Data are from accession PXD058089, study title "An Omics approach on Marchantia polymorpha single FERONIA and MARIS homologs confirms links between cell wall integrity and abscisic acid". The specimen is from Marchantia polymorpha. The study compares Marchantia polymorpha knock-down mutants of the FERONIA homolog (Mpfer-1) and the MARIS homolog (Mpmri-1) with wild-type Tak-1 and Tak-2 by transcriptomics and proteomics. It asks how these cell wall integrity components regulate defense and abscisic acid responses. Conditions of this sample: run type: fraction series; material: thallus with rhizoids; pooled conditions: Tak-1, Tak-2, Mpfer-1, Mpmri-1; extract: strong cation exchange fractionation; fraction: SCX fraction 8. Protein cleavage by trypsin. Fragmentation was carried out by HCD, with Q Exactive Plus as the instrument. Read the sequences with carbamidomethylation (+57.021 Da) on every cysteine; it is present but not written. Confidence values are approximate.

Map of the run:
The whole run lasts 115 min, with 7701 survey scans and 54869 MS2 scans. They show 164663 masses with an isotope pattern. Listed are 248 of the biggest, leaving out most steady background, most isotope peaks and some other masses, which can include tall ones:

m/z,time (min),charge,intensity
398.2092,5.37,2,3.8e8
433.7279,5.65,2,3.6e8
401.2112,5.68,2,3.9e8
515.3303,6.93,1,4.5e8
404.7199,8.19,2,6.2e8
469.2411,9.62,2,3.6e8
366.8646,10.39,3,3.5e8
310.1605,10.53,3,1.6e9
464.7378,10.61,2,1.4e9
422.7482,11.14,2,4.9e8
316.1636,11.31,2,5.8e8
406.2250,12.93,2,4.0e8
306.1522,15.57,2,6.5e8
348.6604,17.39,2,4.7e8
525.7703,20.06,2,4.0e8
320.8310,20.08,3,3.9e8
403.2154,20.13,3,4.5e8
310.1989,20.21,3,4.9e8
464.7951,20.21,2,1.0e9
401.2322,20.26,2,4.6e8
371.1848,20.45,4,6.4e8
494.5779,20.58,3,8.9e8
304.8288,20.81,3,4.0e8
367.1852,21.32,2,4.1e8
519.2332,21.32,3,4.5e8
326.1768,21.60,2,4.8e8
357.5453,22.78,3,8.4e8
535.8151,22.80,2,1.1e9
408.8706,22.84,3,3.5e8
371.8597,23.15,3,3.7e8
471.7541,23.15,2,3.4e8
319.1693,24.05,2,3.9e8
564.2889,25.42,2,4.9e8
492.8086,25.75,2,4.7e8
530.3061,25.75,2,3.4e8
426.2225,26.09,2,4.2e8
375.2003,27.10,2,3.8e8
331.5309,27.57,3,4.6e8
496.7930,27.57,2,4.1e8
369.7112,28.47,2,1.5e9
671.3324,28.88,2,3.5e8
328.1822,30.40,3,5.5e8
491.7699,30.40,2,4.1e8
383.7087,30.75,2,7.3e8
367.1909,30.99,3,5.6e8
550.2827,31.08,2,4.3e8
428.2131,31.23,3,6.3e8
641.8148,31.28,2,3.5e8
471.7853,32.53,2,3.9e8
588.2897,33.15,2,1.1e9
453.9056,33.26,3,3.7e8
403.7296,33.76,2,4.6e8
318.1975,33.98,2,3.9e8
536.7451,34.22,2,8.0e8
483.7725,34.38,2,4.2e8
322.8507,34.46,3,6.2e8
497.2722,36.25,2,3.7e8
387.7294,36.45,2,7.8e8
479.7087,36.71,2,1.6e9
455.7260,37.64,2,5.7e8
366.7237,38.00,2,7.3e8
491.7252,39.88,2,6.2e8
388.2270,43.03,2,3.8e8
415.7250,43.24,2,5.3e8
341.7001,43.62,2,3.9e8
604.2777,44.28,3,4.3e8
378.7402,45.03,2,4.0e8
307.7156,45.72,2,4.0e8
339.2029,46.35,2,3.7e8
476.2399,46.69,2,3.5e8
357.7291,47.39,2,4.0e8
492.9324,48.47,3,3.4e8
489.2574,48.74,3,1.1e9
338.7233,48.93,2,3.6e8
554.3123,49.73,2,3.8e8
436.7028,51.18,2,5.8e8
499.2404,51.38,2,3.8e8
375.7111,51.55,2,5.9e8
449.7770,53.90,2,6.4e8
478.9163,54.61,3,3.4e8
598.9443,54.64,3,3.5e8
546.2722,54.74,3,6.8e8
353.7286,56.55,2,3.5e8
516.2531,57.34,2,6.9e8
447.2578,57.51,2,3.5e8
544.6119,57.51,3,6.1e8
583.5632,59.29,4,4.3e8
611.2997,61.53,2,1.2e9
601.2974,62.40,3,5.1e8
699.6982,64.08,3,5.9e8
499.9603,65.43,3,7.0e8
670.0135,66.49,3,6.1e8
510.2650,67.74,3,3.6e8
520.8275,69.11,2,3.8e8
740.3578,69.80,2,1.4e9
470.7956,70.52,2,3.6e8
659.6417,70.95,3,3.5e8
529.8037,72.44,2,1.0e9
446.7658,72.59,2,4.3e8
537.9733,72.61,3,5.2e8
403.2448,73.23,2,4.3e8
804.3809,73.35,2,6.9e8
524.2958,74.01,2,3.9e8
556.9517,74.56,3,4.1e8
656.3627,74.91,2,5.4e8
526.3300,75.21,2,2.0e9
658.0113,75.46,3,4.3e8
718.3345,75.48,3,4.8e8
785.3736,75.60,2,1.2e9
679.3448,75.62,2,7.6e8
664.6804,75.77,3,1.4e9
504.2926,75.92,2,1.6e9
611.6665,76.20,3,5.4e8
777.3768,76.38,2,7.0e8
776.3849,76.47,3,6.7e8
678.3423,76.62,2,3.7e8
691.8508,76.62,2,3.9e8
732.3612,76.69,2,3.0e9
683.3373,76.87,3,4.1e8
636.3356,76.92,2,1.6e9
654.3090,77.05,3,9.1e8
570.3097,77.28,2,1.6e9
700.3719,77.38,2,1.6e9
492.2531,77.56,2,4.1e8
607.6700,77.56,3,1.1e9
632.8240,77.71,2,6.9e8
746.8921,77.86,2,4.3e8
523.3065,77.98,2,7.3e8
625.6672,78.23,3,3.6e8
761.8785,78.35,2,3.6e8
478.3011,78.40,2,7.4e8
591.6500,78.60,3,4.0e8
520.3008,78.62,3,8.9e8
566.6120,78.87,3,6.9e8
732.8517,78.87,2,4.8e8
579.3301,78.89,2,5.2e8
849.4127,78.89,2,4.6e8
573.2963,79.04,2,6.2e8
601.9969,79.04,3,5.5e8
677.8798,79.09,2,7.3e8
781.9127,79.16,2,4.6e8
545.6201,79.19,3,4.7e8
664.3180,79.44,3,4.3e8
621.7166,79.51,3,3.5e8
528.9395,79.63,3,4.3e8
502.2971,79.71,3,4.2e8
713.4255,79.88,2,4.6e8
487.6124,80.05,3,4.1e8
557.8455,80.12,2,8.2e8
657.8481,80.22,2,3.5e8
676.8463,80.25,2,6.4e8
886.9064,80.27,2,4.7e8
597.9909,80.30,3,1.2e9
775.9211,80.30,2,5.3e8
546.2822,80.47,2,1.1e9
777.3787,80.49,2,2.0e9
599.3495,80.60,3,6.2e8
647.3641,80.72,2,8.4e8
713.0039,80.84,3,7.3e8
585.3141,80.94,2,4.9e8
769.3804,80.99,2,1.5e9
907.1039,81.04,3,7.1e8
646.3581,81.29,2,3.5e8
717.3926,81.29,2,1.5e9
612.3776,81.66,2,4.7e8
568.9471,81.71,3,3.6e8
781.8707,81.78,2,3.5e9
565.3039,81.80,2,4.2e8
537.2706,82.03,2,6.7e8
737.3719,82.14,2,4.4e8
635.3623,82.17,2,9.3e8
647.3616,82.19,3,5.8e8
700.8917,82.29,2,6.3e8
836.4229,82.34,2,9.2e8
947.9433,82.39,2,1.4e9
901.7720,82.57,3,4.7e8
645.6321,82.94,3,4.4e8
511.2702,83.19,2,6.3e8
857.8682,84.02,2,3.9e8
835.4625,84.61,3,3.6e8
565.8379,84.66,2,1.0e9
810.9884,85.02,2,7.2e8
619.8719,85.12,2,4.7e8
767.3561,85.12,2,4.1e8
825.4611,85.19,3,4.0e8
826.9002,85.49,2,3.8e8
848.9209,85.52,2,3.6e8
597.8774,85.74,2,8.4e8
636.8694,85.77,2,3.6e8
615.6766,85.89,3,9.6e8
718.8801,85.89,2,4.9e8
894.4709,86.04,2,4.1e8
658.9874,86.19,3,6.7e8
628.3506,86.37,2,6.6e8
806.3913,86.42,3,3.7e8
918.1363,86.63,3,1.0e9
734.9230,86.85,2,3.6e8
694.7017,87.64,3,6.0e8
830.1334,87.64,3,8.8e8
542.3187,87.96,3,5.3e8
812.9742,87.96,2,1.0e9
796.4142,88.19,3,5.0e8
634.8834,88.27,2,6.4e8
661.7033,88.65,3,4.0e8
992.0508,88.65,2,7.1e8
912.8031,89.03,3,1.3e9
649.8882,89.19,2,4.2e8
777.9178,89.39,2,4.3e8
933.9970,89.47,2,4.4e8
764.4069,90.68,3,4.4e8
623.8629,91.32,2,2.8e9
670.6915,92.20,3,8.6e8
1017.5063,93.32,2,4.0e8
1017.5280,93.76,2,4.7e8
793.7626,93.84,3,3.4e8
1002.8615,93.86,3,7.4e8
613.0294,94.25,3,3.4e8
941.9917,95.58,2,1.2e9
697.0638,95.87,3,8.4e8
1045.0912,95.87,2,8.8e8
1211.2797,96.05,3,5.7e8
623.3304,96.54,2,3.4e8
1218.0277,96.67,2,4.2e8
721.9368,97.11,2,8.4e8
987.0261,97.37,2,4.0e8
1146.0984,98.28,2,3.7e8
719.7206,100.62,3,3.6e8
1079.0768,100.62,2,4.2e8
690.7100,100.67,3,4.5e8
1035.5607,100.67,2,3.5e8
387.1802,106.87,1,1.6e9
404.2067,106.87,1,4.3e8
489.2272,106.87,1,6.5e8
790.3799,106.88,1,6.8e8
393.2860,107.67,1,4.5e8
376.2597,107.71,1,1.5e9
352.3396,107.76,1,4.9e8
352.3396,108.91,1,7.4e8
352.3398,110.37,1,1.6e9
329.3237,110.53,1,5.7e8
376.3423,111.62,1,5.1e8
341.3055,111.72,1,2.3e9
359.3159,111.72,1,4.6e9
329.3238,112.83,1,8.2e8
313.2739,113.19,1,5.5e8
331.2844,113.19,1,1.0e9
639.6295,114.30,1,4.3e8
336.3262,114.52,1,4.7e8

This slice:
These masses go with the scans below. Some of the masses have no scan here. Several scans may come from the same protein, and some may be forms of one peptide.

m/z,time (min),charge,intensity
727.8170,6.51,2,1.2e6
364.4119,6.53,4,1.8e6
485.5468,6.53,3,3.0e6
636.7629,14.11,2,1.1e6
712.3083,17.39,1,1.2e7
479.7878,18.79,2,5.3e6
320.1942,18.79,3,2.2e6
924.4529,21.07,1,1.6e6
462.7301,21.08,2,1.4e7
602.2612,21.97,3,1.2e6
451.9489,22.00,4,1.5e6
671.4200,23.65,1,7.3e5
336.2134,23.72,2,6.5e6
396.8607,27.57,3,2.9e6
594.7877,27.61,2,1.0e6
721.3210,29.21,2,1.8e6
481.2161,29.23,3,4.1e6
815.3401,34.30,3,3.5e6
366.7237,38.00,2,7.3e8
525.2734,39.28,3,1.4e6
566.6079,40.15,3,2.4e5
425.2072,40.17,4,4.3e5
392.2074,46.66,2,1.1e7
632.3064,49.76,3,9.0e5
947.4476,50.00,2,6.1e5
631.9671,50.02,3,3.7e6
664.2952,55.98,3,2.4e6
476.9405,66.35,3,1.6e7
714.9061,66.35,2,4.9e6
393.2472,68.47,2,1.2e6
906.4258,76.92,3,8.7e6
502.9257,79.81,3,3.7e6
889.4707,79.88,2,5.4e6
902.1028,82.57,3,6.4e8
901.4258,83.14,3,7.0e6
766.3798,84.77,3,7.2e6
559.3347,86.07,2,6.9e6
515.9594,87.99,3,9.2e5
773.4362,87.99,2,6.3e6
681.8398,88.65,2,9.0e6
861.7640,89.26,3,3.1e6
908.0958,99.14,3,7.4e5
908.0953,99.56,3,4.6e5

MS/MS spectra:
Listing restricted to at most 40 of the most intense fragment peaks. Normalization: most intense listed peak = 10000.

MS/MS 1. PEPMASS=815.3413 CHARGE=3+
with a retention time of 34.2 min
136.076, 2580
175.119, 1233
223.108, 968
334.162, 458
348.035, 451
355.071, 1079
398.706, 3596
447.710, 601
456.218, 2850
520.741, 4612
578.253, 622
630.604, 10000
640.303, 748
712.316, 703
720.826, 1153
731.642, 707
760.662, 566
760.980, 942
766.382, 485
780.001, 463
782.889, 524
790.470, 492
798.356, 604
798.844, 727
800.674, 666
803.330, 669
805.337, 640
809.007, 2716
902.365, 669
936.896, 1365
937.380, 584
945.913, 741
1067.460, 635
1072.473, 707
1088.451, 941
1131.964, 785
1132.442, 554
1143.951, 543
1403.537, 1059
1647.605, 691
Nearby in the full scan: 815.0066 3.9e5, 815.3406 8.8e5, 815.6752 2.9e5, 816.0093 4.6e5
Candidates: {"YSSTDGGYGDREDEDRYGASSR with an M+1 precursor": "strong, 90%"}
Fragment annotation:
  136.08 Y immonium
  175.12 y1+
  223.11 a2+
  398.71 y7++
  447.71 y8-NH3++
  456.22 y8++
  520.74 y9++
  578.25 y10++
  640.30 y6+
  712.32 y12-NH3++
  720.83 y12++
  731.64 y20+++
  809.01 p-H2O+++
  902.37 b16++
  936.90 y17-NH3++
  1088.45 y20-NH3++
  1131.96 y21-NH3++
  1403.54 b13+
  1647.61 b15+

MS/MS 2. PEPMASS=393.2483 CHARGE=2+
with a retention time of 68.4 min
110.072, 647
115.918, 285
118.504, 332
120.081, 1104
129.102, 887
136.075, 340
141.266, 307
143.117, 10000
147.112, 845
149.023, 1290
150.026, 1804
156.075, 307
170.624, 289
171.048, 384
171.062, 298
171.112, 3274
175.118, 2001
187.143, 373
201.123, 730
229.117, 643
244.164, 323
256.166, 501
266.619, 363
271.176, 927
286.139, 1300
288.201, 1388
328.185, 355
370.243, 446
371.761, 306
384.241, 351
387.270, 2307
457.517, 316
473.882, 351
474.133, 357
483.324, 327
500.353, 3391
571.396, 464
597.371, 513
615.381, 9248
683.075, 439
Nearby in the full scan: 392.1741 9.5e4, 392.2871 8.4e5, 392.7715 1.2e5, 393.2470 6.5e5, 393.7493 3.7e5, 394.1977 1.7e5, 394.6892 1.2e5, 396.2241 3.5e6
Candidates: {"GLDLVIR": "very strong, 99%"}
Fragment annotation:
  143.12 a2+
  171.11 b2+
  175.12 y1+
  201.12 internal-LD-CO
  229.12 internal-LD
  271.18 y2-NH3+
  286.14 b3+
  288.20 y2+
  328.19 internal-DLV
  370.24 y3-NH3+
  384.24 p-H2O++
  387.27 y3+
  483.32 y4-NH3+
  500.35 y4+
  597.37 y5-H2O+
  615.38 y5+

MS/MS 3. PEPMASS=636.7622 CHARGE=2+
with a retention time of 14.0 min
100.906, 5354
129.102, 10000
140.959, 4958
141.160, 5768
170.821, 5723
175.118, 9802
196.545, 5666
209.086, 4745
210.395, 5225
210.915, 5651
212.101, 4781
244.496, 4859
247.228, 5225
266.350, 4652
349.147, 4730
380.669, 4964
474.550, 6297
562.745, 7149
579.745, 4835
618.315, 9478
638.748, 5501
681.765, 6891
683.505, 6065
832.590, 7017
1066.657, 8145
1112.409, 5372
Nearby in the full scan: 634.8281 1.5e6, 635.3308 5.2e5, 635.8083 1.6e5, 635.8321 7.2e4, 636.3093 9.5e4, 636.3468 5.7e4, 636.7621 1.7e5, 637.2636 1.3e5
Candidates: none found

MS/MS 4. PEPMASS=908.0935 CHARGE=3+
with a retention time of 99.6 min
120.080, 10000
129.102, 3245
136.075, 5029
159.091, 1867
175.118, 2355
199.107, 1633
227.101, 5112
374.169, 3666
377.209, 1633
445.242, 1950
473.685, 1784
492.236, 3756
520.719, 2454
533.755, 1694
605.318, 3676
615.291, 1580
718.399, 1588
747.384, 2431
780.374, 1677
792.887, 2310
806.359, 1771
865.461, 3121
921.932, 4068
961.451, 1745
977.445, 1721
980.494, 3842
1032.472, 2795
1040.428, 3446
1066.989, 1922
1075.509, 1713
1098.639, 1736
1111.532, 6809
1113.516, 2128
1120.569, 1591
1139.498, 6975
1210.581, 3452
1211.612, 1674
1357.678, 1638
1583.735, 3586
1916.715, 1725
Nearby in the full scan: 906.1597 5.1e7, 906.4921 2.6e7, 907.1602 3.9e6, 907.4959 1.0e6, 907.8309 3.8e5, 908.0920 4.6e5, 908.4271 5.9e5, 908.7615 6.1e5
Candidates: {"VPDHIEDSM[Oxidation]VPEFVMDFLLDTTR": "very strong, 99%"}
Fragment annotation:
  120.08 F immonium
  175.12 y1+
  199.11 internal-PE-CO
  227.10 internal-PE
  374.17 internal-PEF
  377.21 y3+
  492.24 y4+
  520.72 b9++
  605.32 y5+
  718.40 y6+
  806.36 b7+
  865.46 y7+
  980.49 y8+
  1040.43 b9+
  1111.53 y9+
  1139.50 b10+
  1210.58 y10+
  1357.68 y11+
  1583.74 y13+

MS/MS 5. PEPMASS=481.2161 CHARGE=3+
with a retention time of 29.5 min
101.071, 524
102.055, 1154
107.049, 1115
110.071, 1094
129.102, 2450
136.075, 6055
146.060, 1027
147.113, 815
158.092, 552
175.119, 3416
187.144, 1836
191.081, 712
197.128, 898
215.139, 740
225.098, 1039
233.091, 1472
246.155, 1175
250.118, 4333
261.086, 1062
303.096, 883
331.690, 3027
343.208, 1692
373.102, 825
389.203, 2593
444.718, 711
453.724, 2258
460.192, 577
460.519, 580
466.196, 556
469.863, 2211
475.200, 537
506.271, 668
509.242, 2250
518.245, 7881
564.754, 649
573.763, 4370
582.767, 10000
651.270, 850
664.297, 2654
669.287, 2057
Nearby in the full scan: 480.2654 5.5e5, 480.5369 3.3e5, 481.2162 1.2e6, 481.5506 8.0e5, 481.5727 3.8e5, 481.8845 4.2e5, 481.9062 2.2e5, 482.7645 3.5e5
Candidates: {"NYEEEDRYPAR": "very strong, 99%"}
Fragment annotation:
  102.06 E immonium
  136.08 Y immonium
  158.09 y1-NH3+
  175.12 y1+
  246.16 y2+
  250.12 a2+
  261.09 b2-NH3+
  331.69 y5++
  343.21 y3+
  389.20 y6++
  444.72 y7-H2O++
  453.72 y7++
  506.27 y4+
  509.24 y8-H2O++
  518.25 y8++
  573.76 y9-H2O++
  582.77 y9++
  664.30 y10++

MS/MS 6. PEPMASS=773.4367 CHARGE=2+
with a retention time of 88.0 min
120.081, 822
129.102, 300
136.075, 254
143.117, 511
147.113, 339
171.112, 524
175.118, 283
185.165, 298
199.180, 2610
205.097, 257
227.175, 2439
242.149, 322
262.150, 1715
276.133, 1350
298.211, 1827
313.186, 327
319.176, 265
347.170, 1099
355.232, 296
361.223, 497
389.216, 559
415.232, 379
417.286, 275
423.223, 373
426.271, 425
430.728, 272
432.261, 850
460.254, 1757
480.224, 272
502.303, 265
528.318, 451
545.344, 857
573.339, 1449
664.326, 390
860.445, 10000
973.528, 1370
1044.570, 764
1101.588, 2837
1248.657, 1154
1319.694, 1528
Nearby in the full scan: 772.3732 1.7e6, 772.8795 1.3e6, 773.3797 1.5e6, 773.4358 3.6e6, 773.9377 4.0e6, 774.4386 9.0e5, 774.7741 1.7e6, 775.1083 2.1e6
Candidates: {"LIAFGAIPVSISDSR": "very strong, 99%"}
Fragment annotation:
  120.08 F immonium
  175.12 y1+
  199.18 a2+
  205.10 internal-FG
  227.18 b2+
  242.15 internal-GAI
  262.15 y2+
  276.13 internal-AFG
  298.21 b3+
  347.17 internal-AFGA
  389.22 internal-IAFG
  430.73 y8++
  502.30 b5+
  545.34 a6+
  573.34 b6+
  664.33 y6+
  860.45 y8+
  973.53 y9+
  1044.57 y10+
  1101.59 y11+
  1248.66 y12+
  1319.69 y13+

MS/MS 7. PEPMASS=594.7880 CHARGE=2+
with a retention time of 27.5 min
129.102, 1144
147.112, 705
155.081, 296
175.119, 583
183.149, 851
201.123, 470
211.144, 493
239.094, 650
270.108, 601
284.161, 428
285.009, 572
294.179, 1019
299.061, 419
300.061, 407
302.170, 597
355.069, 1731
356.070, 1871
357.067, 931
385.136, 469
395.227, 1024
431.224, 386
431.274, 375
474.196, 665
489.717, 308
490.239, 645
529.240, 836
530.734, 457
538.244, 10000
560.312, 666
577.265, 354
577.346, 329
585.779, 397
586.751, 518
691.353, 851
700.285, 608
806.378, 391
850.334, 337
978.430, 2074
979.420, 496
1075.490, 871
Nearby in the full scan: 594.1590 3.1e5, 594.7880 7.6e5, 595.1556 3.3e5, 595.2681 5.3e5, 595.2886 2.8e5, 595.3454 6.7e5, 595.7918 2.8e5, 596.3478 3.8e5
Candidates: {"LPGDDMEAGRK": "very strong, 99%"}
Fragment annotation:
  129.10 y1-H2O+
  147.11 y1+
  155.08 internal-PG
  183.15 a2+
  211.14 b2+
  270.11 internal-PGD
  385.14 internal-PGDD
  431.27 y4+
  489.72 y9++
  529.24 y10-H2O++
  538.24 y10++
  560.31 y5+
  585.78 p-H2O++
  691.35 y6+
  806.38 y7+
  978.43 y9+
  1075.49 y10+

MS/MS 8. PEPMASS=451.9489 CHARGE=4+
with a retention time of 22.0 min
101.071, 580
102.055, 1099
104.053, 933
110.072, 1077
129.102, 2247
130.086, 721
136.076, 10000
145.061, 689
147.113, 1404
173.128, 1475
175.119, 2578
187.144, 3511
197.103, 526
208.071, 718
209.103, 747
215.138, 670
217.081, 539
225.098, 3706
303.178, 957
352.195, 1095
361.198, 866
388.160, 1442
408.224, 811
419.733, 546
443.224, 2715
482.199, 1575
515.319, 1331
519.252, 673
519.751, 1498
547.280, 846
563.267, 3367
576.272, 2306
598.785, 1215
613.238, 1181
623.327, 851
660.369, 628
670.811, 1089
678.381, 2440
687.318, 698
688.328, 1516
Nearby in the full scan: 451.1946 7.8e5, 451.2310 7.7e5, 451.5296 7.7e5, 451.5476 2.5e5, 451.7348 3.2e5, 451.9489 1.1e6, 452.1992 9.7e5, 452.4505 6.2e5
Candidates: {"YGDEGSASGYDKDRER": "strong, 90%"}
Fragment annotation:
  102.06 E immonium
  136.08 Y immonium
  175.12 y1+
  352.20 y5++
  519.75 y8++
  563.27 y9++
  598.79 y10++
  670.81 y12++
Likely co-fragmented peptide: HAASDMYGSEAGR (3+), giving b2+ 209.10, y3+ 303.18, b5+ 482.20, y5+ 519.25, y6+ 576.27, b6+ 613.24

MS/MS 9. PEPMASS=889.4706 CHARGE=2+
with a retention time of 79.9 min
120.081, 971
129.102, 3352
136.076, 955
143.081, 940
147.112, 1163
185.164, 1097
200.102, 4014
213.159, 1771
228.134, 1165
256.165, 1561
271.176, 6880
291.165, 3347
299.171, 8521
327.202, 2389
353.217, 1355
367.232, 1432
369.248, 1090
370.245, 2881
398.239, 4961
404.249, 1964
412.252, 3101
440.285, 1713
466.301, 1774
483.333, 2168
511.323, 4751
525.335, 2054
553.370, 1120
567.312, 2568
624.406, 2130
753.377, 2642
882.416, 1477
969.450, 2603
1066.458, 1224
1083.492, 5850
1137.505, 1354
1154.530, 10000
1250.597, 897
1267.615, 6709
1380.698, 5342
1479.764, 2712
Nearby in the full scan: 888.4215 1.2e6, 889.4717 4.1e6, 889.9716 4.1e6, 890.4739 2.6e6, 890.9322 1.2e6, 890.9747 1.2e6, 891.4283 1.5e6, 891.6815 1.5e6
Candidates: {"AAGVVLLANSEGEYLGSK": "very strong, 99%"}
Fragment annotation:
  129.10 y1-H2O+
  136.08 Y immonium
  143.08 b2+
  147.11 y1+
  185.16 internal-VL-CO
  200.10 b3+
  213.16 internal-VL
  228.13 internal-AGV
  256.17 internal-GVV
  271.18 a4+
  291.17 y3+
  299.17 b4+
  327.20 internal-AGVV
  369.25 internal-GVVL
  370.25 a5+
  398.24 b5+
  404.25 y4+
  412.25 internal-LLAN
  511.32 b6+
  567.31 y5+
  624.41 b7+
  753.38 y7+
  882.42 y8+
  969.45 y9+
  1066.46 y10-NH3+
  1083.49 y10+
  1137.51 y11-NH3+
  1154.53 y11+
  1250.60 y12-NH3+
  1267.62 y12+
  1380.70 y13+
  1479.76 y14+

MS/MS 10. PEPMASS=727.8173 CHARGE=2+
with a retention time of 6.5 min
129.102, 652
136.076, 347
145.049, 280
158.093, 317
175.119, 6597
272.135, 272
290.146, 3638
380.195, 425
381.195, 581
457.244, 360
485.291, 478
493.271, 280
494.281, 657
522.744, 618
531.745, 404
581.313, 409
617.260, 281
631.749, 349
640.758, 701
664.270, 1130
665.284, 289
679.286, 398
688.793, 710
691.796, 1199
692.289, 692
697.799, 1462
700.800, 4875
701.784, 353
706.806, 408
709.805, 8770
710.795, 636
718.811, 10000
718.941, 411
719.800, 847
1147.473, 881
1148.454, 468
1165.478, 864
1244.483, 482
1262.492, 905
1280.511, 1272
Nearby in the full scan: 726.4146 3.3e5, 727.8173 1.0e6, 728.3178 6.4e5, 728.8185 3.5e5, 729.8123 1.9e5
Candidates: {"YGGDRDRTEDDR": "strong, 90%"}
Fragment annotation:
  136.08 Y immonium
  158.09 y1-NH3+
  175.12 y1+
  272.14 y2-H2O+
  290.15 y2+
  522.74 y8-H2O++
  531.75 y8++
  617.26 y5-H2O+
  631.75 b11-H2O++
  640.76 b11++
  664.27 b6+
  718.81 p-H2O++
  1147.47 b10-H2O+
  1148.45 b10-NH3+
  1165.48 b10+
  1262.49 b11-H2O+
  1280.51 b11+

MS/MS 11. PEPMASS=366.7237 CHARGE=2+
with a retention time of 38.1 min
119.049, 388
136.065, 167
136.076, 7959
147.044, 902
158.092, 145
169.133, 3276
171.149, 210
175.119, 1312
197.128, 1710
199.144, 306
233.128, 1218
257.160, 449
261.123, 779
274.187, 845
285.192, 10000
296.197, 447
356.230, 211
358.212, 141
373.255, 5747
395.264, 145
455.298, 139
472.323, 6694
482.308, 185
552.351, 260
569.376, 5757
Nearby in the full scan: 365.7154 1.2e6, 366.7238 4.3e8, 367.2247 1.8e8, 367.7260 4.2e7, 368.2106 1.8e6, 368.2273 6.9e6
Candidates: no confident match

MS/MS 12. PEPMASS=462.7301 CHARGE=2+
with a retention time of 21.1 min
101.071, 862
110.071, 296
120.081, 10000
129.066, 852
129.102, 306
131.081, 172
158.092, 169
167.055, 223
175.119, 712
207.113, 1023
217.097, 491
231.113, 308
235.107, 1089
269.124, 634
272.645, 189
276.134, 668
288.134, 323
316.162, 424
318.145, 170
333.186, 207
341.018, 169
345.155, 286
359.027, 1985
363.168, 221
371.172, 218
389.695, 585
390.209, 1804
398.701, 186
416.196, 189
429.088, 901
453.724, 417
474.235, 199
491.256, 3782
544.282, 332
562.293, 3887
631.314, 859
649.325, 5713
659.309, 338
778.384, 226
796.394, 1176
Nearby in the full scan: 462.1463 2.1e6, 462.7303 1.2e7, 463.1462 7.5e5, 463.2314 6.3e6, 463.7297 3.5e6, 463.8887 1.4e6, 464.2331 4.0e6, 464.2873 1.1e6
Candidates: {"GAFSATGSAR": "very strong, 99%"}
Fragment annotation:
  101.07 a2+
  120.08 F immonium
  129.07 b2+
  158.09 y1-NH3+
  175.12 y1+
  207.11 internal-FS-CO
  217.10 internal-FS-H2O
  235.11 internal-FS
  272.65 y6-H2O++
  276.13 b3+
  316.16 y3-NH3+
  333.19 y3+
  345.16 b4-H2O+
  363.17 b4+
  389.70 y8-H2O++
  390.21 y4+
  398.70 y8++
  416.20 b5-H2O+
  453.72 p-H2O++
  474.24 y5-NH3+
  491.26 y5+
  544.28 y6-H2O+
  562.29 y6+
  631.31 y7-H2O+
  649.33 y7+
  778.38 y8-H2O+
  796.39 y8+

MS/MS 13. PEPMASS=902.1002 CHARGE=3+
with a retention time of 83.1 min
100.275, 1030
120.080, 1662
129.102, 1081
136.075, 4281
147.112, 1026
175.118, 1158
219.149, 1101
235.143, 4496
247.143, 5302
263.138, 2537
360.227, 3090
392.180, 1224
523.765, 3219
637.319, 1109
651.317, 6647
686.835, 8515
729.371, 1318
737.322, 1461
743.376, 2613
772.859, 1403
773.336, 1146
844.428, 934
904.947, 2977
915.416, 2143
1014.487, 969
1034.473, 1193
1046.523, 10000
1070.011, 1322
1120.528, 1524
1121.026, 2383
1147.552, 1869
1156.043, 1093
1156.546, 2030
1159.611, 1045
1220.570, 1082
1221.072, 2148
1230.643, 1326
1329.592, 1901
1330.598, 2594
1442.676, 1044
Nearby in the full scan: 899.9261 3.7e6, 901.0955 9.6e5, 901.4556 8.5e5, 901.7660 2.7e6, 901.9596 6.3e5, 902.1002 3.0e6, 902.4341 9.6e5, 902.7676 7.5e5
Candidates: no confident match

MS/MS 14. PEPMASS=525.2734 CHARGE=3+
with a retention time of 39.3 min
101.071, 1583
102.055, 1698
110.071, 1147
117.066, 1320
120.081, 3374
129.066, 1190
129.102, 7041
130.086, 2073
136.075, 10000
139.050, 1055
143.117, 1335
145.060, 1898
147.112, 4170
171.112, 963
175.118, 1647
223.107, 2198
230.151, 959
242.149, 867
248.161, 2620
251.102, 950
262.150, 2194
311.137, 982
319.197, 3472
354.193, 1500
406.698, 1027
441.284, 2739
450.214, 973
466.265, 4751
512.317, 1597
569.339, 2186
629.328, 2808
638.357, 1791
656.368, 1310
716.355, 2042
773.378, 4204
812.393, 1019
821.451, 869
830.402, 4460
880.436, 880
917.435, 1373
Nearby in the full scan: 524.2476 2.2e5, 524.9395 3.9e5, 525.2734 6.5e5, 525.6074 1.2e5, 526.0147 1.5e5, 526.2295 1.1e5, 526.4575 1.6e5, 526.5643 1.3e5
Candidates: {"KLQAAGSSGGSYFATK with an M+1 precursor": "very strong, 99%"}
Fragment annotation:
  101.07 Q immonium
  117.07 internal-GS-CO
  120.08 F immonium
  129.07 internal-AG
  129.10 y1-H2O+
  130.09 y1-NH3+
  136.08 Y immonium
  145.06 internal-GS
  147.11 y1+
  223.11 internal-SY-CO
  230.15 y2-H2O+
  242.15 internal-LQ
  248.16 y2+
  251.10 internal-SY
  311.14 internal-YF
  319.20 y3+
  406.70 y8-H2O++
  441.28 b4+
  450.21 y9-H2O++
  466.27 y4+
  512.32 b5+
  569.34 b6+
  629.33 y5+
  638.36 b7-H2O+
  656.37 b7+
  716.36 y6+
  773.38 y7+
  812.39 y8-H2O+
  830.40 y8+
  917.44 y9+

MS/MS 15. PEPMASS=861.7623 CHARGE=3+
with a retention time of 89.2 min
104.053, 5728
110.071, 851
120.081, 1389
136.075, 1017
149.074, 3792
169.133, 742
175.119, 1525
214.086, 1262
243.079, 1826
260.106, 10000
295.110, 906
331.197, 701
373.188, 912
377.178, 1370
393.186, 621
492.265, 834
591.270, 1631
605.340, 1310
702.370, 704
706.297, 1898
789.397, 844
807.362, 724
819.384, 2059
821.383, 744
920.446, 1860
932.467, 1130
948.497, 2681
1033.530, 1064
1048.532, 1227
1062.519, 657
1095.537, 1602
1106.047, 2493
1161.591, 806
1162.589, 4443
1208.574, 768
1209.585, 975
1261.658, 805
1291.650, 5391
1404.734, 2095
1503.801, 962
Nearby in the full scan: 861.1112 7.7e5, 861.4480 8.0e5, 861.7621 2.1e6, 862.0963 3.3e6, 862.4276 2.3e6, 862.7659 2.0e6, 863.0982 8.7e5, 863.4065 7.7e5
Candidates: {"MQIDAEPSAHVLPVYILDVDSDR": "very strong, 99%"}
Fragment annotation:
  104.05 M immonium
  110.07 H immonium
  136.08 Y immonium
  175.12 y1+
  243.08 b2-NH3+
  260.11 b2+
  373.19 b3+
  377.18 y3+
  393.19 internal-PSAH
  591.27 y5+
  605.34 internal-PSAHVL
  706.30 y6+
  819.38 y7+
  932.47 y8+
  948.50 y17++
  1048.53 y19++
  1095.54 y9+
  1106.05 y20++
  1162.59 y21++
  1291.65 y11+
  1404.73 y12+
  1503.80 y13+

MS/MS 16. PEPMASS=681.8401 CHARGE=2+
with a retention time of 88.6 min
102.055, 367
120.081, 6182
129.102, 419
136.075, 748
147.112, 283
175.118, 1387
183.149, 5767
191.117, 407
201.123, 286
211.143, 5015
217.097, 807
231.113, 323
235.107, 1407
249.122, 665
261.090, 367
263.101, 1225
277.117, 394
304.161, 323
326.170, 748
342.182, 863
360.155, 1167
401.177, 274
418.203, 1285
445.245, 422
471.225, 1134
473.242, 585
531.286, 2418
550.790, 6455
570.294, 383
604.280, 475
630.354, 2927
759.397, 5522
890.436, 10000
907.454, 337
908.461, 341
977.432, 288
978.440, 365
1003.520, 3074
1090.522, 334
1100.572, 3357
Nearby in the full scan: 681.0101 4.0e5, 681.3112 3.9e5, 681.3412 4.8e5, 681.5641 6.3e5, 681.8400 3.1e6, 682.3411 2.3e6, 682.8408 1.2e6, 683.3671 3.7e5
Candidates: {"FDPLMEVLNER": "very strong, 99%"}
Fragment annotation:
  102.06 E immonium
  120.08 F immonium
  175.12 y1+
  183.15 internal-PL-CO
  211.14 internal-PL
  235.11 a2+
  261.09 internal-ME
  263.10 b2+
  304.16 y2+
  326.17 internal-DPL
  342.18 internal-PLM
  360.16 b3+
  401.18 y3-NH3+
  418.20 y3+
  445.25 a4+
  471.23 internal-PLME
  473.24 b4+
  531.29 y4+
  550.79 y9++
  570.29 internal-PLMEV
  604.28 b5+
  630.35 y5+
  759.40 y6+
  890.44 y7+
  1003.52 y8+
  1100.57 y9+

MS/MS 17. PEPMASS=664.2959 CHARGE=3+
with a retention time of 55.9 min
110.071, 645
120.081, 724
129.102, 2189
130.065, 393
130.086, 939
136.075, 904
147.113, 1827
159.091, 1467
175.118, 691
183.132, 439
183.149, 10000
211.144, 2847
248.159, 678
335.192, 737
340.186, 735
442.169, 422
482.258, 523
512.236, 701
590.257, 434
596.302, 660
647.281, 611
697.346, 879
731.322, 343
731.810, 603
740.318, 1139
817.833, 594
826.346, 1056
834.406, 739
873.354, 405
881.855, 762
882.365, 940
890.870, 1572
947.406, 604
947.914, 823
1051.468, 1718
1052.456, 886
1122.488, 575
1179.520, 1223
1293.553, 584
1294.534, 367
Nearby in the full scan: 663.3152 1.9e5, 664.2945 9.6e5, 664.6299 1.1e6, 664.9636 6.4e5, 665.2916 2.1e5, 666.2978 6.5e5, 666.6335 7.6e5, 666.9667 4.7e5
Candidates: unknown

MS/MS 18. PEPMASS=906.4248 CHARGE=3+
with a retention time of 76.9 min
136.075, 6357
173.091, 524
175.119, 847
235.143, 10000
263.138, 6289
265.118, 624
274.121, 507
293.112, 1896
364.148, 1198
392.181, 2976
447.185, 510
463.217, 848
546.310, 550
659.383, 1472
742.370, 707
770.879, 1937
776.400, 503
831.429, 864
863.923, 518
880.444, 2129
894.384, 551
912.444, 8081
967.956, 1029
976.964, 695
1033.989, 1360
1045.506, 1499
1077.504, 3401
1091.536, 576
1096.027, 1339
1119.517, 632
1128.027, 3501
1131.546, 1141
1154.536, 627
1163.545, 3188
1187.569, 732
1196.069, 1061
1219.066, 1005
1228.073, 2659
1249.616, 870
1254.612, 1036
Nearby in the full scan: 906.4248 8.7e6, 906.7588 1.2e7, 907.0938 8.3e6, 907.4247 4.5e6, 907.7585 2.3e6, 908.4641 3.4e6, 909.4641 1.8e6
Candidates: {"VYEATSNEPWGPHGTLM[Oxidation]GDIAQATR": "very strong, 99%"}
Fragment annotation:
  136.08 Y immonium
  173.09 internal-AT
  175.12 y1+
  235.14 a2+
  263.14 b2+
  265.12 internal-YE-CO
  293.11 internal-YE
  364.15 internal-YEA
  392.18 b3+
  463.22 b4+
  659.38 y6+
  742.37 y14++
  770.88 y15++
  831.43 y8+
  863.92 y16++
  880.44 y17-CH4SO++
  894.38 b8+
  912.44 y17++
  967.96 y18-H2O++
  976.96 y18++
  1033.99 y19++
  1045.51 y20-CH4SO++
  1077.50 y20++
  1096.03 y21-CH4SO++
  1119.52 y21-NH3++
  1128.03 y21++
  1131.55 y22-CH4SO++
  1154.54 y22-H2O++
  1163.55 y22++
  1196.07 y23-CH4SO++
  1219.07 y23-H2O++
  1228.07 y23++
  1249.62 y12+

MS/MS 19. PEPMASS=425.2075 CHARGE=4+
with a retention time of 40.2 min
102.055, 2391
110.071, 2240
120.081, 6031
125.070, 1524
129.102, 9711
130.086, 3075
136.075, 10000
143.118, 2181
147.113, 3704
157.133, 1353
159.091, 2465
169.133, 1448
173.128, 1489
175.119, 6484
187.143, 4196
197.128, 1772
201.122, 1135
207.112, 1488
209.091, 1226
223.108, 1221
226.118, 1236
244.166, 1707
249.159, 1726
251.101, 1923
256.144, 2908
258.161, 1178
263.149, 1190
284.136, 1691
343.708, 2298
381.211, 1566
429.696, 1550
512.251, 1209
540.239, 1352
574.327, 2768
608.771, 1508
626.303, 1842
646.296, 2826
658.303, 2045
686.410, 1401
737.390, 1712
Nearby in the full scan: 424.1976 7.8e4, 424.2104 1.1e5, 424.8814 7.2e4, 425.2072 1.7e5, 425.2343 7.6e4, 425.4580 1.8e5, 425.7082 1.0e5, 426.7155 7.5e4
Candidates: {"VPWVDDKGEM[Oxidation]HVNR": "strong, 85%"}
Fragment annotation:
  102.06 E immonium
  110.07 H immonium
  159.09 W immonium
  169.13 a2+
  175.12 y1+
  197.13 b2+
  263.15 y4++
  429.70 y7++
  608.77 y10++
  626.30 y11-CH4SO++
  658.30 y11++

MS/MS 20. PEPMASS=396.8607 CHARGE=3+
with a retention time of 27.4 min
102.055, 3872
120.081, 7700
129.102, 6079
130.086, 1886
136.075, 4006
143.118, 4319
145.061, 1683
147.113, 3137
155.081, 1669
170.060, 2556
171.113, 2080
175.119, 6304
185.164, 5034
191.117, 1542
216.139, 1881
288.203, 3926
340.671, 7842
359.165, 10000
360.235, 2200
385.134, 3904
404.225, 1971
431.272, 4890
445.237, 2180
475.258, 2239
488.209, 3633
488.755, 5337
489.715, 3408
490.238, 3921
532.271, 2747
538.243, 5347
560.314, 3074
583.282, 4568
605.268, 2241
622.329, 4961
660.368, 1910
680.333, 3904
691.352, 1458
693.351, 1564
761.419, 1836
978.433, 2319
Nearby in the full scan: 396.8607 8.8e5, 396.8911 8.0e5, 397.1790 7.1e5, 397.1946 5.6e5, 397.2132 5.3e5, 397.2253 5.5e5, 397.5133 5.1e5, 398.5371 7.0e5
Same neutral mass as scan 7, in a different charge state and at about the same time. Shared peaks include scan 7's y1+, y4+, y5+, y6+, y9+, y9++ and y10++.
Candidates: {"LPGDDMEAGRK": "very strong, 99%"}
Fragment annotation:
  102.06 E immonium
  129.10 y1-H2O+
  130.09 y1-NH3+
  147.11 y1+
  216.14 y4++
  359.17 y10+++
  360.24 y3+
  385.13 internal-PGDD
  431.27 y4+
  489.72 y9++
  538.24 y10++
  560.31 y5+
  691.35 y6+
  978.43 y9+

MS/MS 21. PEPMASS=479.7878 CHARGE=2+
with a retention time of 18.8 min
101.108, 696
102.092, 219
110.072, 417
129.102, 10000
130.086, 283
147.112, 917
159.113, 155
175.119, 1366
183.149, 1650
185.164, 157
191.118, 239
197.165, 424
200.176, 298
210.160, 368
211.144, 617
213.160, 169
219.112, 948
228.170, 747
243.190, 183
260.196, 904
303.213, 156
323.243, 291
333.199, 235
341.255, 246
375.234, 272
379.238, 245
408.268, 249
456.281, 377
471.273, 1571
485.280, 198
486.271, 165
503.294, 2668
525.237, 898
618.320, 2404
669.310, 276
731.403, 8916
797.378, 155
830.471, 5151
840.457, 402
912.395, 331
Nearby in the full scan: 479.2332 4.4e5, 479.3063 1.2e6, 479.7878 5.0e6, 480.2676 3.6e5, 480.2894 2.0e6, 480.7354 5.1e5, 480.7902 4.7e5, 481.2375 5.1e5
Candidates: {"KVLDQTVR": "very strong, 99%"}
Fragment annotation:
  101.11 a1+
  175.12 y1+
  185.16 internal-VL-CO
  200.18 a2+
  210.16 b2-H2O+
  211.14 b2-NH3+
  213.16 internal-VL
  228.17 b2+
  323.24 b3-H2O+
  341.26 b3+
  375.23 y3+
  456.28 b4+
  471.27 p-NH3++
  485.28 y4-H2O+
  486.27 y4-NH3+
  503.29 y4+
  618.32 y5+
  731.40 y6+
  830.47 y7+

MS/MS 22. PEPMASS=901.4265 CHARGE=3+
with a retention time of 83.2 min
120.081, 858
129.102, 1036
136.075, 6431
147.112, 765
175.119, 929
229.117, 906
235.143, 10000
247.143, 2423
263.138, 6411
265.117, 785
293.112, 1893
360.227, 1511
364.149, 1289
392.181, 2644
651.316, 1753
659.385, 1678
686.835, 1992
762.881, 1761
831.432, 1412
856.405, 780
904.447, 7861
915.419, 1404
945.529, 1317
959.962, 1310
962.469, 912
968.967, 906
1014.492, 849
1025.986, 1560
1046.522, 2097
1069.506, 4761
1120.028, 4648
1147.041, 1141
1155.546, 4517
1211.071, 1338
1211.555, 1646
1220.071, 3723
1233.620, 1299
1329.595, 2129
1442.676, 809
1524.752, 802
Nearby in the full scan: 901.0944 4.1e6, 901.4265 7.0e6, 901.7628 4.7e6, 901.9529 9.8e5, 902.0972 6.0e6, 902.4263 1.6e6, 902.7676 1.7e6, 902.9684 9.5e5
Candidates: {"VYEATSNEPWGPHGTLMGDIAQATR with an M+1 precursor": "very strong, 99%"}
Fragment annotation:
  136.08 Y immonium
  175.12 y1+
  229.12 internal-DI
  235.14 a2+
  263.14 b2+
  265.12 internal-YE-CO
  293.11 internal-YE
  364.15 internal-YEA
  392.18 b3+
  659.39 y6+
  762.88 y15++
  831.43 y8+
  904.45 y17++
  959.96 y18-H2O++
  962.47 y9+
  968.97 y18++
  1025.99 y19++
  1069.51 y20++
  1120.03 y21++
  1147.04 y22-NH3++
  1155.55 y22++
  1211.07 y23-H2O++
  1211.56 y23-NH3++
  1220.07 y23++
  1233.62 y12+
  1524.75 y15+

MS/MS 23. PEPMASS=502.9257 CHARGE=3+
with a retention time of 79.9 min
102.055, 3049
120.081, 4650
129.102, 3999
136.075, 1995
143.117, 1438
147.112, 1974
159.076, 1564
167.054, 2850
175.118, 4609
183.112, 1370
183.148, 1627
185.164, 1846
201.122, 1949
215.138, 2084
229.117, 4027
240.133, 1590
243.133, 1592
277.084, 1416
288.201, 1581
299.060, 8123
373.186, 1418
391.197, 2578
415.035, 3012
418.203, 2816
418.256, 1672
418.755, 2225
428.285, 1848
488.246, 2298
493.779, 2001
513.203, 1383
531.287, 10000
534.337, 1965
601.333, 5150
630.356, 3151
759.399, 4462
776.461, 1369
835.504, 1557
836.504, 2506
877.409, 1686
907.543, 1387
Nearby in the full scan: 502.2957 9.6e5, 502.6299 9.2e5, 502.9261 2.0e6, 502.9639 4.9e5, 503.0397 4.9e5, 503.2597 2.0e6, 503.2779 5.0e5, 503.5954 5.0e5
Compared with scan 16, the neutral mass is about 144.09 Da heavier. The peaks in common include that scan's y1+, y3+, y4+, y5+ and y6+.
Candidates: {"KFDPLM[Oxidation]EVLNER": "very strong, 99%"}
Fragment annotation:
  102.06 E immonium
  120.08 F immonium
  175.12 y1+
  373.19 b3-H2O+
  391.20 b3+
  418.20 y3+
  488.25 b4+
  531.29 y4+
  601.33 b5+
  630.36 y5+
  759.40 y6+
  877.41 b7+

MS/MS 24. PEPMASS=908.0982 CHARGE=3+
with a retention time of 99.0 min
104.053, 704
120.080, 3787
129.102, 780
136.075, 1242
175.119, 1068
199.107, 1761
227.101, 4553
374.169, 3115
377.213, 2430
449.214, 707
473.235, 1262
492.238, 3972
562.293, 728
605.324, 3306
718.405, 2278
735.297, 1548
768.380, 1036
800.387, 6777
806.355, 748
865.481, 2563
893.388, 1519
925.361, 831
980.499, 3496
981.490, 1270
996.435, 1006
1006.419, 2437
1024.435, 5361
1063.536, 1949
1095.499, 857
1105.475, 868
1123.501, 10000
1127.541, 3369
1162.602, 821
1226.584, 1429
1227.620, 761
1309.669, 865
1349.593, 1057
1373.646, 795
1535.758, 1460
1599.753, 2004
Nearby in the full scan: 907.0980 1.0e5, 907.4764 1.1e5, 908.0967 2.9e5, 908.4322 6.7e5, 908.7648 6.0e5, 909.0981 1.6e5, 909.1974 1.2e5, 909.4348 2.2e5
The same precursor as scan 4. A modification may sit on another residue here, which would move the fragments between the two sites. Shared peaks include scan 4's b7+, y1+, y3+, y4+, y5+, y6+, y7+ and y8+.
Candidates: {"VPDHIEDSMVPEFVM[Oxidation]DFLLDTTR": "very strong, 99%"}
Fragment annotation:
  104.05 M immonium
  120.08 F immonium
  175.12 y1+
  199.11 internal-PE-CO
  227.10 internal-PE
  374.17 internal-PEF
  377.21 y3+
  449.21 b4+
  473.24 internal-VPEF
  492.24 y4+
  562.29 b5+
  605.32 y5+
  718.41 y6+
  735.30 internal-PEFVM[Oxidation]D
  800.39 y13++
  806.36 b7+
  865.48 y7+
  893.39 b8+
  980.50 y8+
  996.44 a9+
  1006.42 b9-H2O+
  1024.44 b9+
  1063.54 y9-CH4SO+
  1105.48 b10-H2O+
  1123.50 b10+
  1127.54 y9+
  1162.60 y10-CH4SO+
  1226.58 y10+
  1309.67 y11-CH4SO+
  1349.59 b12+
  1373.65 y11+
  1535.76 y13-CH4SO+
  1599.75 y13+

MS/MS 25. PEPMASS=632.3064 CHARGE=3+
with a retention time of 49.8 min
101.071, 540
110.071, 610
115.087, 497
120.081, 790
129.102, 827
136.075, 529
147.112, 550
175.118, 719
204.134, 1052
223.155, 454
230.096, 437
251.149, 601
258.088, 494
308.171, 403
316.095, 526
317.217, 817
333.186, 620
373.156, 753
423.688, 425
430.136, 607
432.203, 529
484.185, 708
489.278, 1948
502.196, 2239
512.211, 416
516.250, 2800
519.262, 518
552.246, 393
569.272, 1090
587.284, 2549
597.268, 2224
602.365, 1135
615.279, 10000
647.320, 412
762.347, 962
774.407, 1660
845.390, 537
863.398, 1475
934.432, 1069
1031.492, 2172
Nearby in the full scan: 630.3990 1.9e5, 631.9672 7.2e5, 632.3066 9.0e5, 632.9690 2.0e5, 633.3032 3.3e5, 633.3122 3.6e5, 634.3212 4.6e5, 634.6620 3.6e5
Candidates: {"HIGPNQDTPCGDIGVGTR with an M+1 precursor": "strong, 90%"}
Fragment annotation:
  101.07 Q immonium
  110.07 H immonium
  175.12 y1+
  223.16 a2+
  230.10 internal-PC-CO
  251.15 b2+
  258.09 internal-PC
  308.17 b3+
  333.19 y3+
  423.69 b8-NH3++
  430.14 internal-PCGD
  432.20 b8++
  489.28 y5+
  516.25 y10++
  519.26 b5+
  602.37 y6+
  615.28 y12-H2O++
  647.32 b6+
  762.35 b7+
  774.41 y8+
  845.39 b8-H2O+
  863.40 b8+
  934.43 y9+
  1031.49 y10+

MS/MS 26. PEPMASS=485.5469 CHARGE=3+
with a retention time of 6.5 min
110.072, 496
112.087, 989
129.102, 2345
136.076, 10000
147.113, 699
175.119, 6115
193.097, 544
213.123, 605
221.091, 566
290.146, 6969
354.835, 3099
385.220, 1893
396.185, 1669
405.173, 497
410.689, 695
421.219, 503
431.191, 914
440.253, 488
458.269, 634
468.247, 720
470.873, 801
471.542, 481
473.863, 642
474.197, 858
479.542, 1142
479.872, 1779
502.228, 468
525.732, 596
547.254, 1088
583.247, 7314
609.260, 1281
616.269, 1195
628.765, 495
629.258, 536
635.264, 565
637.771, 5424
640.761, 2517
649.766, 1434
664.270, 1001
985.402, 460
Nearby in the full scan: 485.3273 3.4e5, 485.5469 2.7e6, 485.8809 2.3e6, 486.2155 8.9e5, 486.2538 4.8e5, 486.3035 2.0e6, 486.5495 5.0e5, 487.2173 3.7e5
The same neutral mass as scan 10, at another charge and at about the same time. The peaks in common include scan 10's b6+, b11++, y1+ and y2+.
Candidates: {"YGGDRDRTEDDR": "very strong, 99%"}
Fragment annotation:
  112.09 R-NH3 immonium
  136.08 Y immonium
  175.12 y1+
  193.10 a2+
  221.09 b2+
  290.15 y2+
  396.19 y6++
  405.17 y3+
  410.69 b7++
  431.19 y11+++
  479.54 p-H2O+++
  479.87 p-NH3+++
  502.23 internal-DRTE
  525.73 b9++
  583.25 b10++
  609.26 y10-NH3++
  635.26 y5+
  637.77 y11-NH3++
  640.76 b11++
  664.27 b6+

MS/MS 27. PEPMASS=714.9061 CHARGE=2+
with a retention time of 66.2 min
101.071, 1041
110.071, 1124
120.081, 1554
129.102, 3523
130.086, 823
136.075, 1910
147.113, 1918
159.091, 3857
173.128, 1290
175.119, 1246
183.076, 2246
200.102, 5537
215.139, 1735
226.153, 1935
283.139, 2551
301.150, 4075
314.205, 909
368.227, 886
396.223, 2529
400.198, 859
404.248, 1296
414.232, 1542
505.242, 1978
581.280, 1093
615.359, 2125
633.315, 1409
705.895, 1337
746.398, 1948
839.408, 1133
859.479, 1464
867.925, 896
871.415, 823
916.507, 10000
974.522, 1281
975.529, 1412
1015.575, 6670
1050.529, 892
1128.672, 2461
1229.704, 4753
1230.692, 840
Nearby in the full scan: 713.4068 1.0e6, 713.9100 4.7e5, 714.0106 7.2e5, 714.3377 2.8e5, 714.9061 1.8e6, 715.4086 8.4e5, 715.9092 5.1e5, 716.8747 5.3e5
Candidates: {"AQTLVGLLNDKEK": "very strong, 99%"}
Fragment annotation:
  101.07 Q immonium
  129.10 y1-H2O+
  130.09 y1-NH3+
  147.11 y1+
  183.08 b2-NH3+
  200.10 b2+
  215.14 internal-TL
  283.14 b3-H2O+
  301.15 b3+
  314.21 internal-TLV
  396.22 b4-H2O+
  404.25 y3+
  414.23 b4+
  615.36 y11++
  633.32 y5+
  705.90 p-H2O++
  746.40 y6+
  859.48 y7+
  916.51 y8+
  1015.58 y9+
  1128.67 y10+
  1229.70 y11+

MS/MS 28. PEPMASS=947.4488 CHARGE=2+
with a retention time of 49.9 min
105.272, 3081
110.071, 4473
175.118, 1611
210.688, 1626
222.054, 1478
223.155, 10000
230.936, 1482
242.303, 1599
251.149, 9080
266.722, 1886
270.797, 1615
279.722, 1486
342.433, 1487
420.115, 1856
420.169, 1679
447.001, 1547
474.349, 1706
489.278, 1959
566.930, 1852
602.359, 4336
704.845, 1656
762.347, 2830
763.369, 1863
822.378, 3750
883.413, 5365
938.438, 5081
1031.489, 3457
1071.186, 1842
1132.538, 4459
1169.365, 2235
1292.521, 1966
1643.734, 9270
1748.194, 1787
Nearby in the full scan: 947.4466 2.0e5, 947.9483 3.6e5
Candidates: {"HIGPNQDTPCGDIGVGTR": "strong, 90%"}
Fragment annotation:
  110.07 H immonium
  175.12 y1+
  223.16 a2+
  251.15 b2+
  489.28 y5+
  602.36 y6+
  762.35 b7+
  822.38 y16++
  938.44 p-H2O++
  1031.49 y10+
  1132.54 y11+
  1292.52 b12+
  1643.73 y16+

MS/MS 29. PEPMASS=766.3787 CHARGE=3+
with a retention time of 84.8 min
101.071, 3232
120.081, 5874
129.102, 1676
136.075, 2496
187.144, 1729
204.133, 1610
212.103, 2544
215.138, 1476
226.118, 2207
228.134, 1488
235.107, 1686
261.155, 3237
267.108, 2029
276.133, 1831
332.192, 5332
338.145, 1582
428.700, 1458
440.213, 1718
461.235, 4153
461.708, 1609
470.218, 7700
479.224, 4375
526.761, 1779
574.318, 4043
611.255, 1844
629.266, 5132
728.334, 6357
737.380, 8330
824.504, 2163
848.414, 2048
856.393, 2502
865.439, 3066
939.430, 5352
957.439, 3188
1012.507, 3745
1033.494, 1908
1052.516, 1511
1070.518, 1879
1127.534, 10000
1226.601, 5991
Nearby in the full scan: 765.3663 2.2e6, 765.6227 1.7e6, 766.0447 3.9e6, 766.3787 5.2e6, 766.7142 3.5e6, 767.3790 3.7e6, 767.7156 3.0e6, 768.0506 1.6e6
Candidates: {"EHAYQVQTLVDFQYLEAGGK with an M+1 precursor": "very strong, 99%"}
Fragment annotation:
  101.07 Q immonium
  120.08 F immonium
  129.10 y1-H2O+
  136.08 Y immonium
  187.14 internal-TL-CO
  204.13 y2+
  215.14 internal-TL
  228.13 internal-QV
  235.11 internal-AY
  261.16 y3+
  267.11 b2+
  276.13 internal-FQ
  332.19 y4+
  338.15 b3+
  428.70 b7++
  461.24 y5+
  470.22 b8-H2O++
  479.22 b8++
  526.76 b9-H2O++
  574.32 y6+
  611.26 b5-H2O+
  629.27 b5+
  728.33 b6+
  737.38 y7+
  848.41 y8-NH3+
  856.39 b7+
  865.44 y8+
  939.43 b8-H2O+
  957.44 b8+
  1012.51 y9+
  1052.52 b9-H2O+
  1070.52 b9+
  1127.53 y10+
  1226.60 y11+

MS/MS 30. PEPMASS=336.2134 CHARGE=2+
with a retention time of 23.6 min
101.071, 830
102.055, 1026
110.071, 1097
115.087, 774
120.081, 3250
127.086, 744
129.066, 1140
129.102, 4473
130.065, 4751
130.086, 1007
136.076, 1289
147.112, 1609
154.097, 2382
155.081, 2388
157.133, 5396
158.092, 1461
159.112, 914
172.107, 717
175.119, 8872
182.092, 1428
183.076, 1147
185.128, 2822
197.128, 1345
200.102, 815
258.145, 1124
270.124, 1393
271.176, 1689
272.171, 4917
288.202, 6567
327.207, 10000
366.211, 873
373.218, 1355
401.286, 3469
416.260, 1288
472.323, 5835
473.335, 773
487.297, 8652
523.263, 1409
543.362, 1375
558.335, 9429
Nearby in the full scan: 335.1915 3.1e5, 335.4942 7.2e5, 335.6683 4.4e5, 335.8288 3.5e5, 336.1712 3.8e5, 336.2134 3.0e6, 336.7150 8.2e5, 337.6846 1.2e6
Candidates: {"LAAAVAR": "strong, 85%"}
Fragment annotation:
  157.13 a2+
  158.09 y1-NH3+
  175.12 y1+
  185.13 b2+
  416.26 y4+
  487.30 y5+
  558.34 y6+

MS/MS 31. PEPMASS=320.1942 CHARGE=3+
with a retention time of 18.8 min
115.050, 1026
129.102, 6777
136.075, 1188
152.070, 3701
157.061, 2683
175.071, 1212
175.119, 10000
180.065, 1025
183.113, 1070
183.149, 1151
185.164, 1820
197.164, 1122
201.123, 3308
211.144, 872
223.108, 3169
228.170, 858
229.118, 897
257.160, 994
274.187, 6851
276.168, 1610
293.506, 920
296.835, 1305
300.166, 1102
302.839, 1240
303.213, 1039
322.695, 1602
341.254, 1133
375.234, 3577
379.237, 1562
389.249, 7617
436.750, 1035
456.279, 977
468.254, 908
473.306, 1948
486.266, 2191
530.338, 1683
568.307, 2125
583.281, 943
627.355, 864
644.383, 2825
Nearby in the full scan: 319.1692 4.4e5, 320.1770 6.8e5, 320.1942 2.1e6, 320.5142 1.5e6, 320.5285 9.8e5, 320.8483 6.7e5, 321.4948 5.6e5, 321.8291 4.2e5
The same neutral mass as scan 21, at another charge and at about the same time. Shared peaks include scan 21's b2+, b3+, b4+, y1+ and y3+.
Candidates: {"KVLDQTVR": "very strong, 99%"}
Fragment annotation:
  175.12 y1+
  211.14 b2-NH3+
  228.17 b2+
  257.16 y2-NH3+
  274.19 y2+
  341.25 b3+
  375.23 y3+
  456.28 b4+
  486.27 y4-NH3+

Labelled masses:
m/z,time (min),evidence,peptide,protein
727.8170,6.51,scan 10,YGGDRDRTEDDR,ENTH domain-containing protein (A0AAF6BMV9)
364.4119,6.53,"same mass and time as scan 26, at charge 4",YGGDRDRTEDDR,ENTH domain-containing protein (A0AAF6BMV9)
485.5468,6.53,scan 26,YGGDRDRTEDDR,ENTH domain-containing protein (A0AAF6BMV9)
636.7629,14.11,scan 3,unlabelled,-
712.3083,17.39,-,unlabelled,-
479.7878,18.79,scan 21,KVLDQTVR,ENTH domain-containing protein (A0AAF6BMV9)
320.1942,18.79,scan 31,KVLDQTVR,ENTH domain-containing protein (A0AAF6BMV9)
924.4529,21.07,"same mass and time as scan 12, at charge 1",GAFSATGSAR,ENTH domain-containing protein (A0AAF6BMV9)
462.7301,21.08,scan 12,GAFSATGSAR,ENTH domain-containing protein (A0AAF6BMV9)
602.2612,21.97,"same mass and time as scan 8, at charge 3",YGDEGSASGYDKDRER,ENTH domain-containing protein (A0AAF6BMV9)
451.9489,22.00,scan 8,YGDEGSASGYDKDRER,ENTH domain-containing protein (A0AAF6BMV9)
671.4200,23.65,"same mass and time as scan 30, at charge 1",LAAAVAR,ENTH domain-containing protein (A0AAF6BMV9)
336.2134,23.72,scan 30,LAAAVAR,ENTH domain-containing protein (A0AAF6BMV9)
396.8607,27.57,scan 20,LPGDDMEAGRK,Amidohydrolase-related domain-containing protein (A0A2R6XB83)
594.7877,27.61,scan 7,LPGDDMEAGRK,Amidohydrolase-related domain-containing protein (A0A2R6XB83)
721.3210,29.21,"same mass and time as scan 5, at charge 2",NYEEEDRYPAR,ENTH domain-containing protein (A0AAF6BMV9)
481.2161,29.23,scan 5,NYEEEDRYPAR,ENTH domain-containing protein (A0AAF6BMV9)
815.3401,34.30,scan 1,YSSTDGGYGDREDEDRYGASSR with an M+1 precursor,ENTH domain-containing protein (A0AAF6BMV9)
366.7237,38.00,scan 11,unlabelled,-
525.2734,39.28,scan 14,KLQAAGSSGGSYFATK with an M+1 precursor,ENTH domain-containing protein (A0AAF6BMV9)
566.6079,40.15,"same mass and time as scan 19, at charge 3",VPWVDDKGEM[Oxidation]HVNR,glutamate dehydrogenase (NADP(+)) (A0A176WCK9)
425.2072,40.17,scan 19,VPWVDDKGEM[Oxidation]HVNR,glutamate dehydrogenase (NADP(+)) (A0A176WCK9)
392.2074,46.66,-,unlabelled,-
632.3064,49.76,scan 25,HIGPNQDTPCGDIGVGTR with an M+1 precursor,glutamate dehydrogenase (NADP(+)) (A0A176WCK9)
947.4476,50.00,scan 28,HIGPNQDTPCGDIGVGTR,glutamate dehydrogenase (NADP(+)) (A0A176WCK9)
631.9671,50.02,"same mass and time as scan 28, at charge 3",HIGPNQDTPCGDIGVGTR,glutamate dehydrogenase (NADP(+)) (A0A176WCK9)
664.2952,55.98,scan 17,unlabelled,-
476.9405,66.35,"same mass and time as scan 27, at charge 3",AQTLVGLLNDKEK,ENTH domain-containing protein (A0AAF6BMV9)
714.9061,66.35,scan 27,AQTLVGLLNDKEK,ENTH domain-containing protein (A0AAF6BMV9)
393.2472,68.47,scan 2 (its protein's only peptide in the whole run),GLDLVIR,Cryptochrome DASH (A0A176WLW5) (rests on one peptide)
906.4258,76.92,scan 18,VYEATSNEPWGPHGTLM[Oxidation]GDIAQATR,ENTH domain-containing protein (A0AAF6BMV9)
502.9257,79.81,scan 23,KFDPLM[Oxidation]EVLNER,Amidohydrolase-related domain-containing protein (A0A2R6XB83)
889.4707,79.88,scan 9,AAGVVLLANSEGEYLGSK,Amidohydrolase-related domain-containing protein (A0A2R6XB83)
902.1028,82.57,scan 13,unlabelled,-
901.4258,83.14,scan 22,VYEATSNEPWGPHGTLMGDIAQATR with an M+1 precursor,ENTH domain-containing protein (A0AAF6BMV9)
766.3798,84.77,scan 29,EHAYQVQTLVDFQYLEAGGK with an M+1 precursor,ENTH domain-containing protein (A0AAF6BMV9)
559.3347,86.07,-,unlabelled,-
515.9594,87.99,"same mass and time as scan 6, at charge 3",LIAFGAIPVSISDSR,glutamate dehydrogenase (NADP(+)) (A0A176WCK9)
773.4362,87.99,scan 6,LIAFGAIPVSISDSR,glutamate dehydrogenase (NADP(+)) (A0A176WCK9)
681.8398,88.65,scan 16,FDPLMEVLNER,Amidohydrolase-related domain-containing protein (A0A2R6XB83)
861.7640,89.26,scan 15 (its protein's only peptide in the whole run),MQIDAEPSAHVLPVYILDVDSDR,DUF7906 domain-containing protein (A0A176WPR9) (rests on one peptide)
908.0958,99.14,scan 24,VPDHIEDSMVPEFVM[Oxidation]DFLLDTTR,Amidohydrolase-related domain-containing protein (A0A2R6XB83)
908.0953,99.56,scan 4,VPDHIEDSM[Oxidation]VPEFVMDFLLDTTR,Amidohydrolase-related domain-containing protein (A0A2R6XB83)

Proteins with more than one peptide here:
- Scans 1, 5, 8, 10, 12, 14, 18, 21, 22, 26, 27, 29, 30 and 31: 11 peptides of ENTH domain-containing protein (Mp_6g02740, A0AAF6BMV9). These scans cover residues 5-12, 32-56, 106-125, 135-147, 176-197, 241-252, 267-293, 318-324, 348-363 and 376-385 of its 863 residues.
- Scans 4, 7, 9, 16, 20, 23 and 24: 5 peptides of Amidohydrolase-related domain-containing protein (MARPO_0025s0022, A0A2R6XB83). These scans cover residues 116-126, 173-202 and 218-240 of its 393 residues.
- Scans 6, 19, 25 and 28: 3 peptides of glutamate dehydrogenase (NADP(+)) (AXG93_3612s1260, A0A176WCK9). These scans cover residues 327-340, 419-436 and 513-527 of its 714 residues.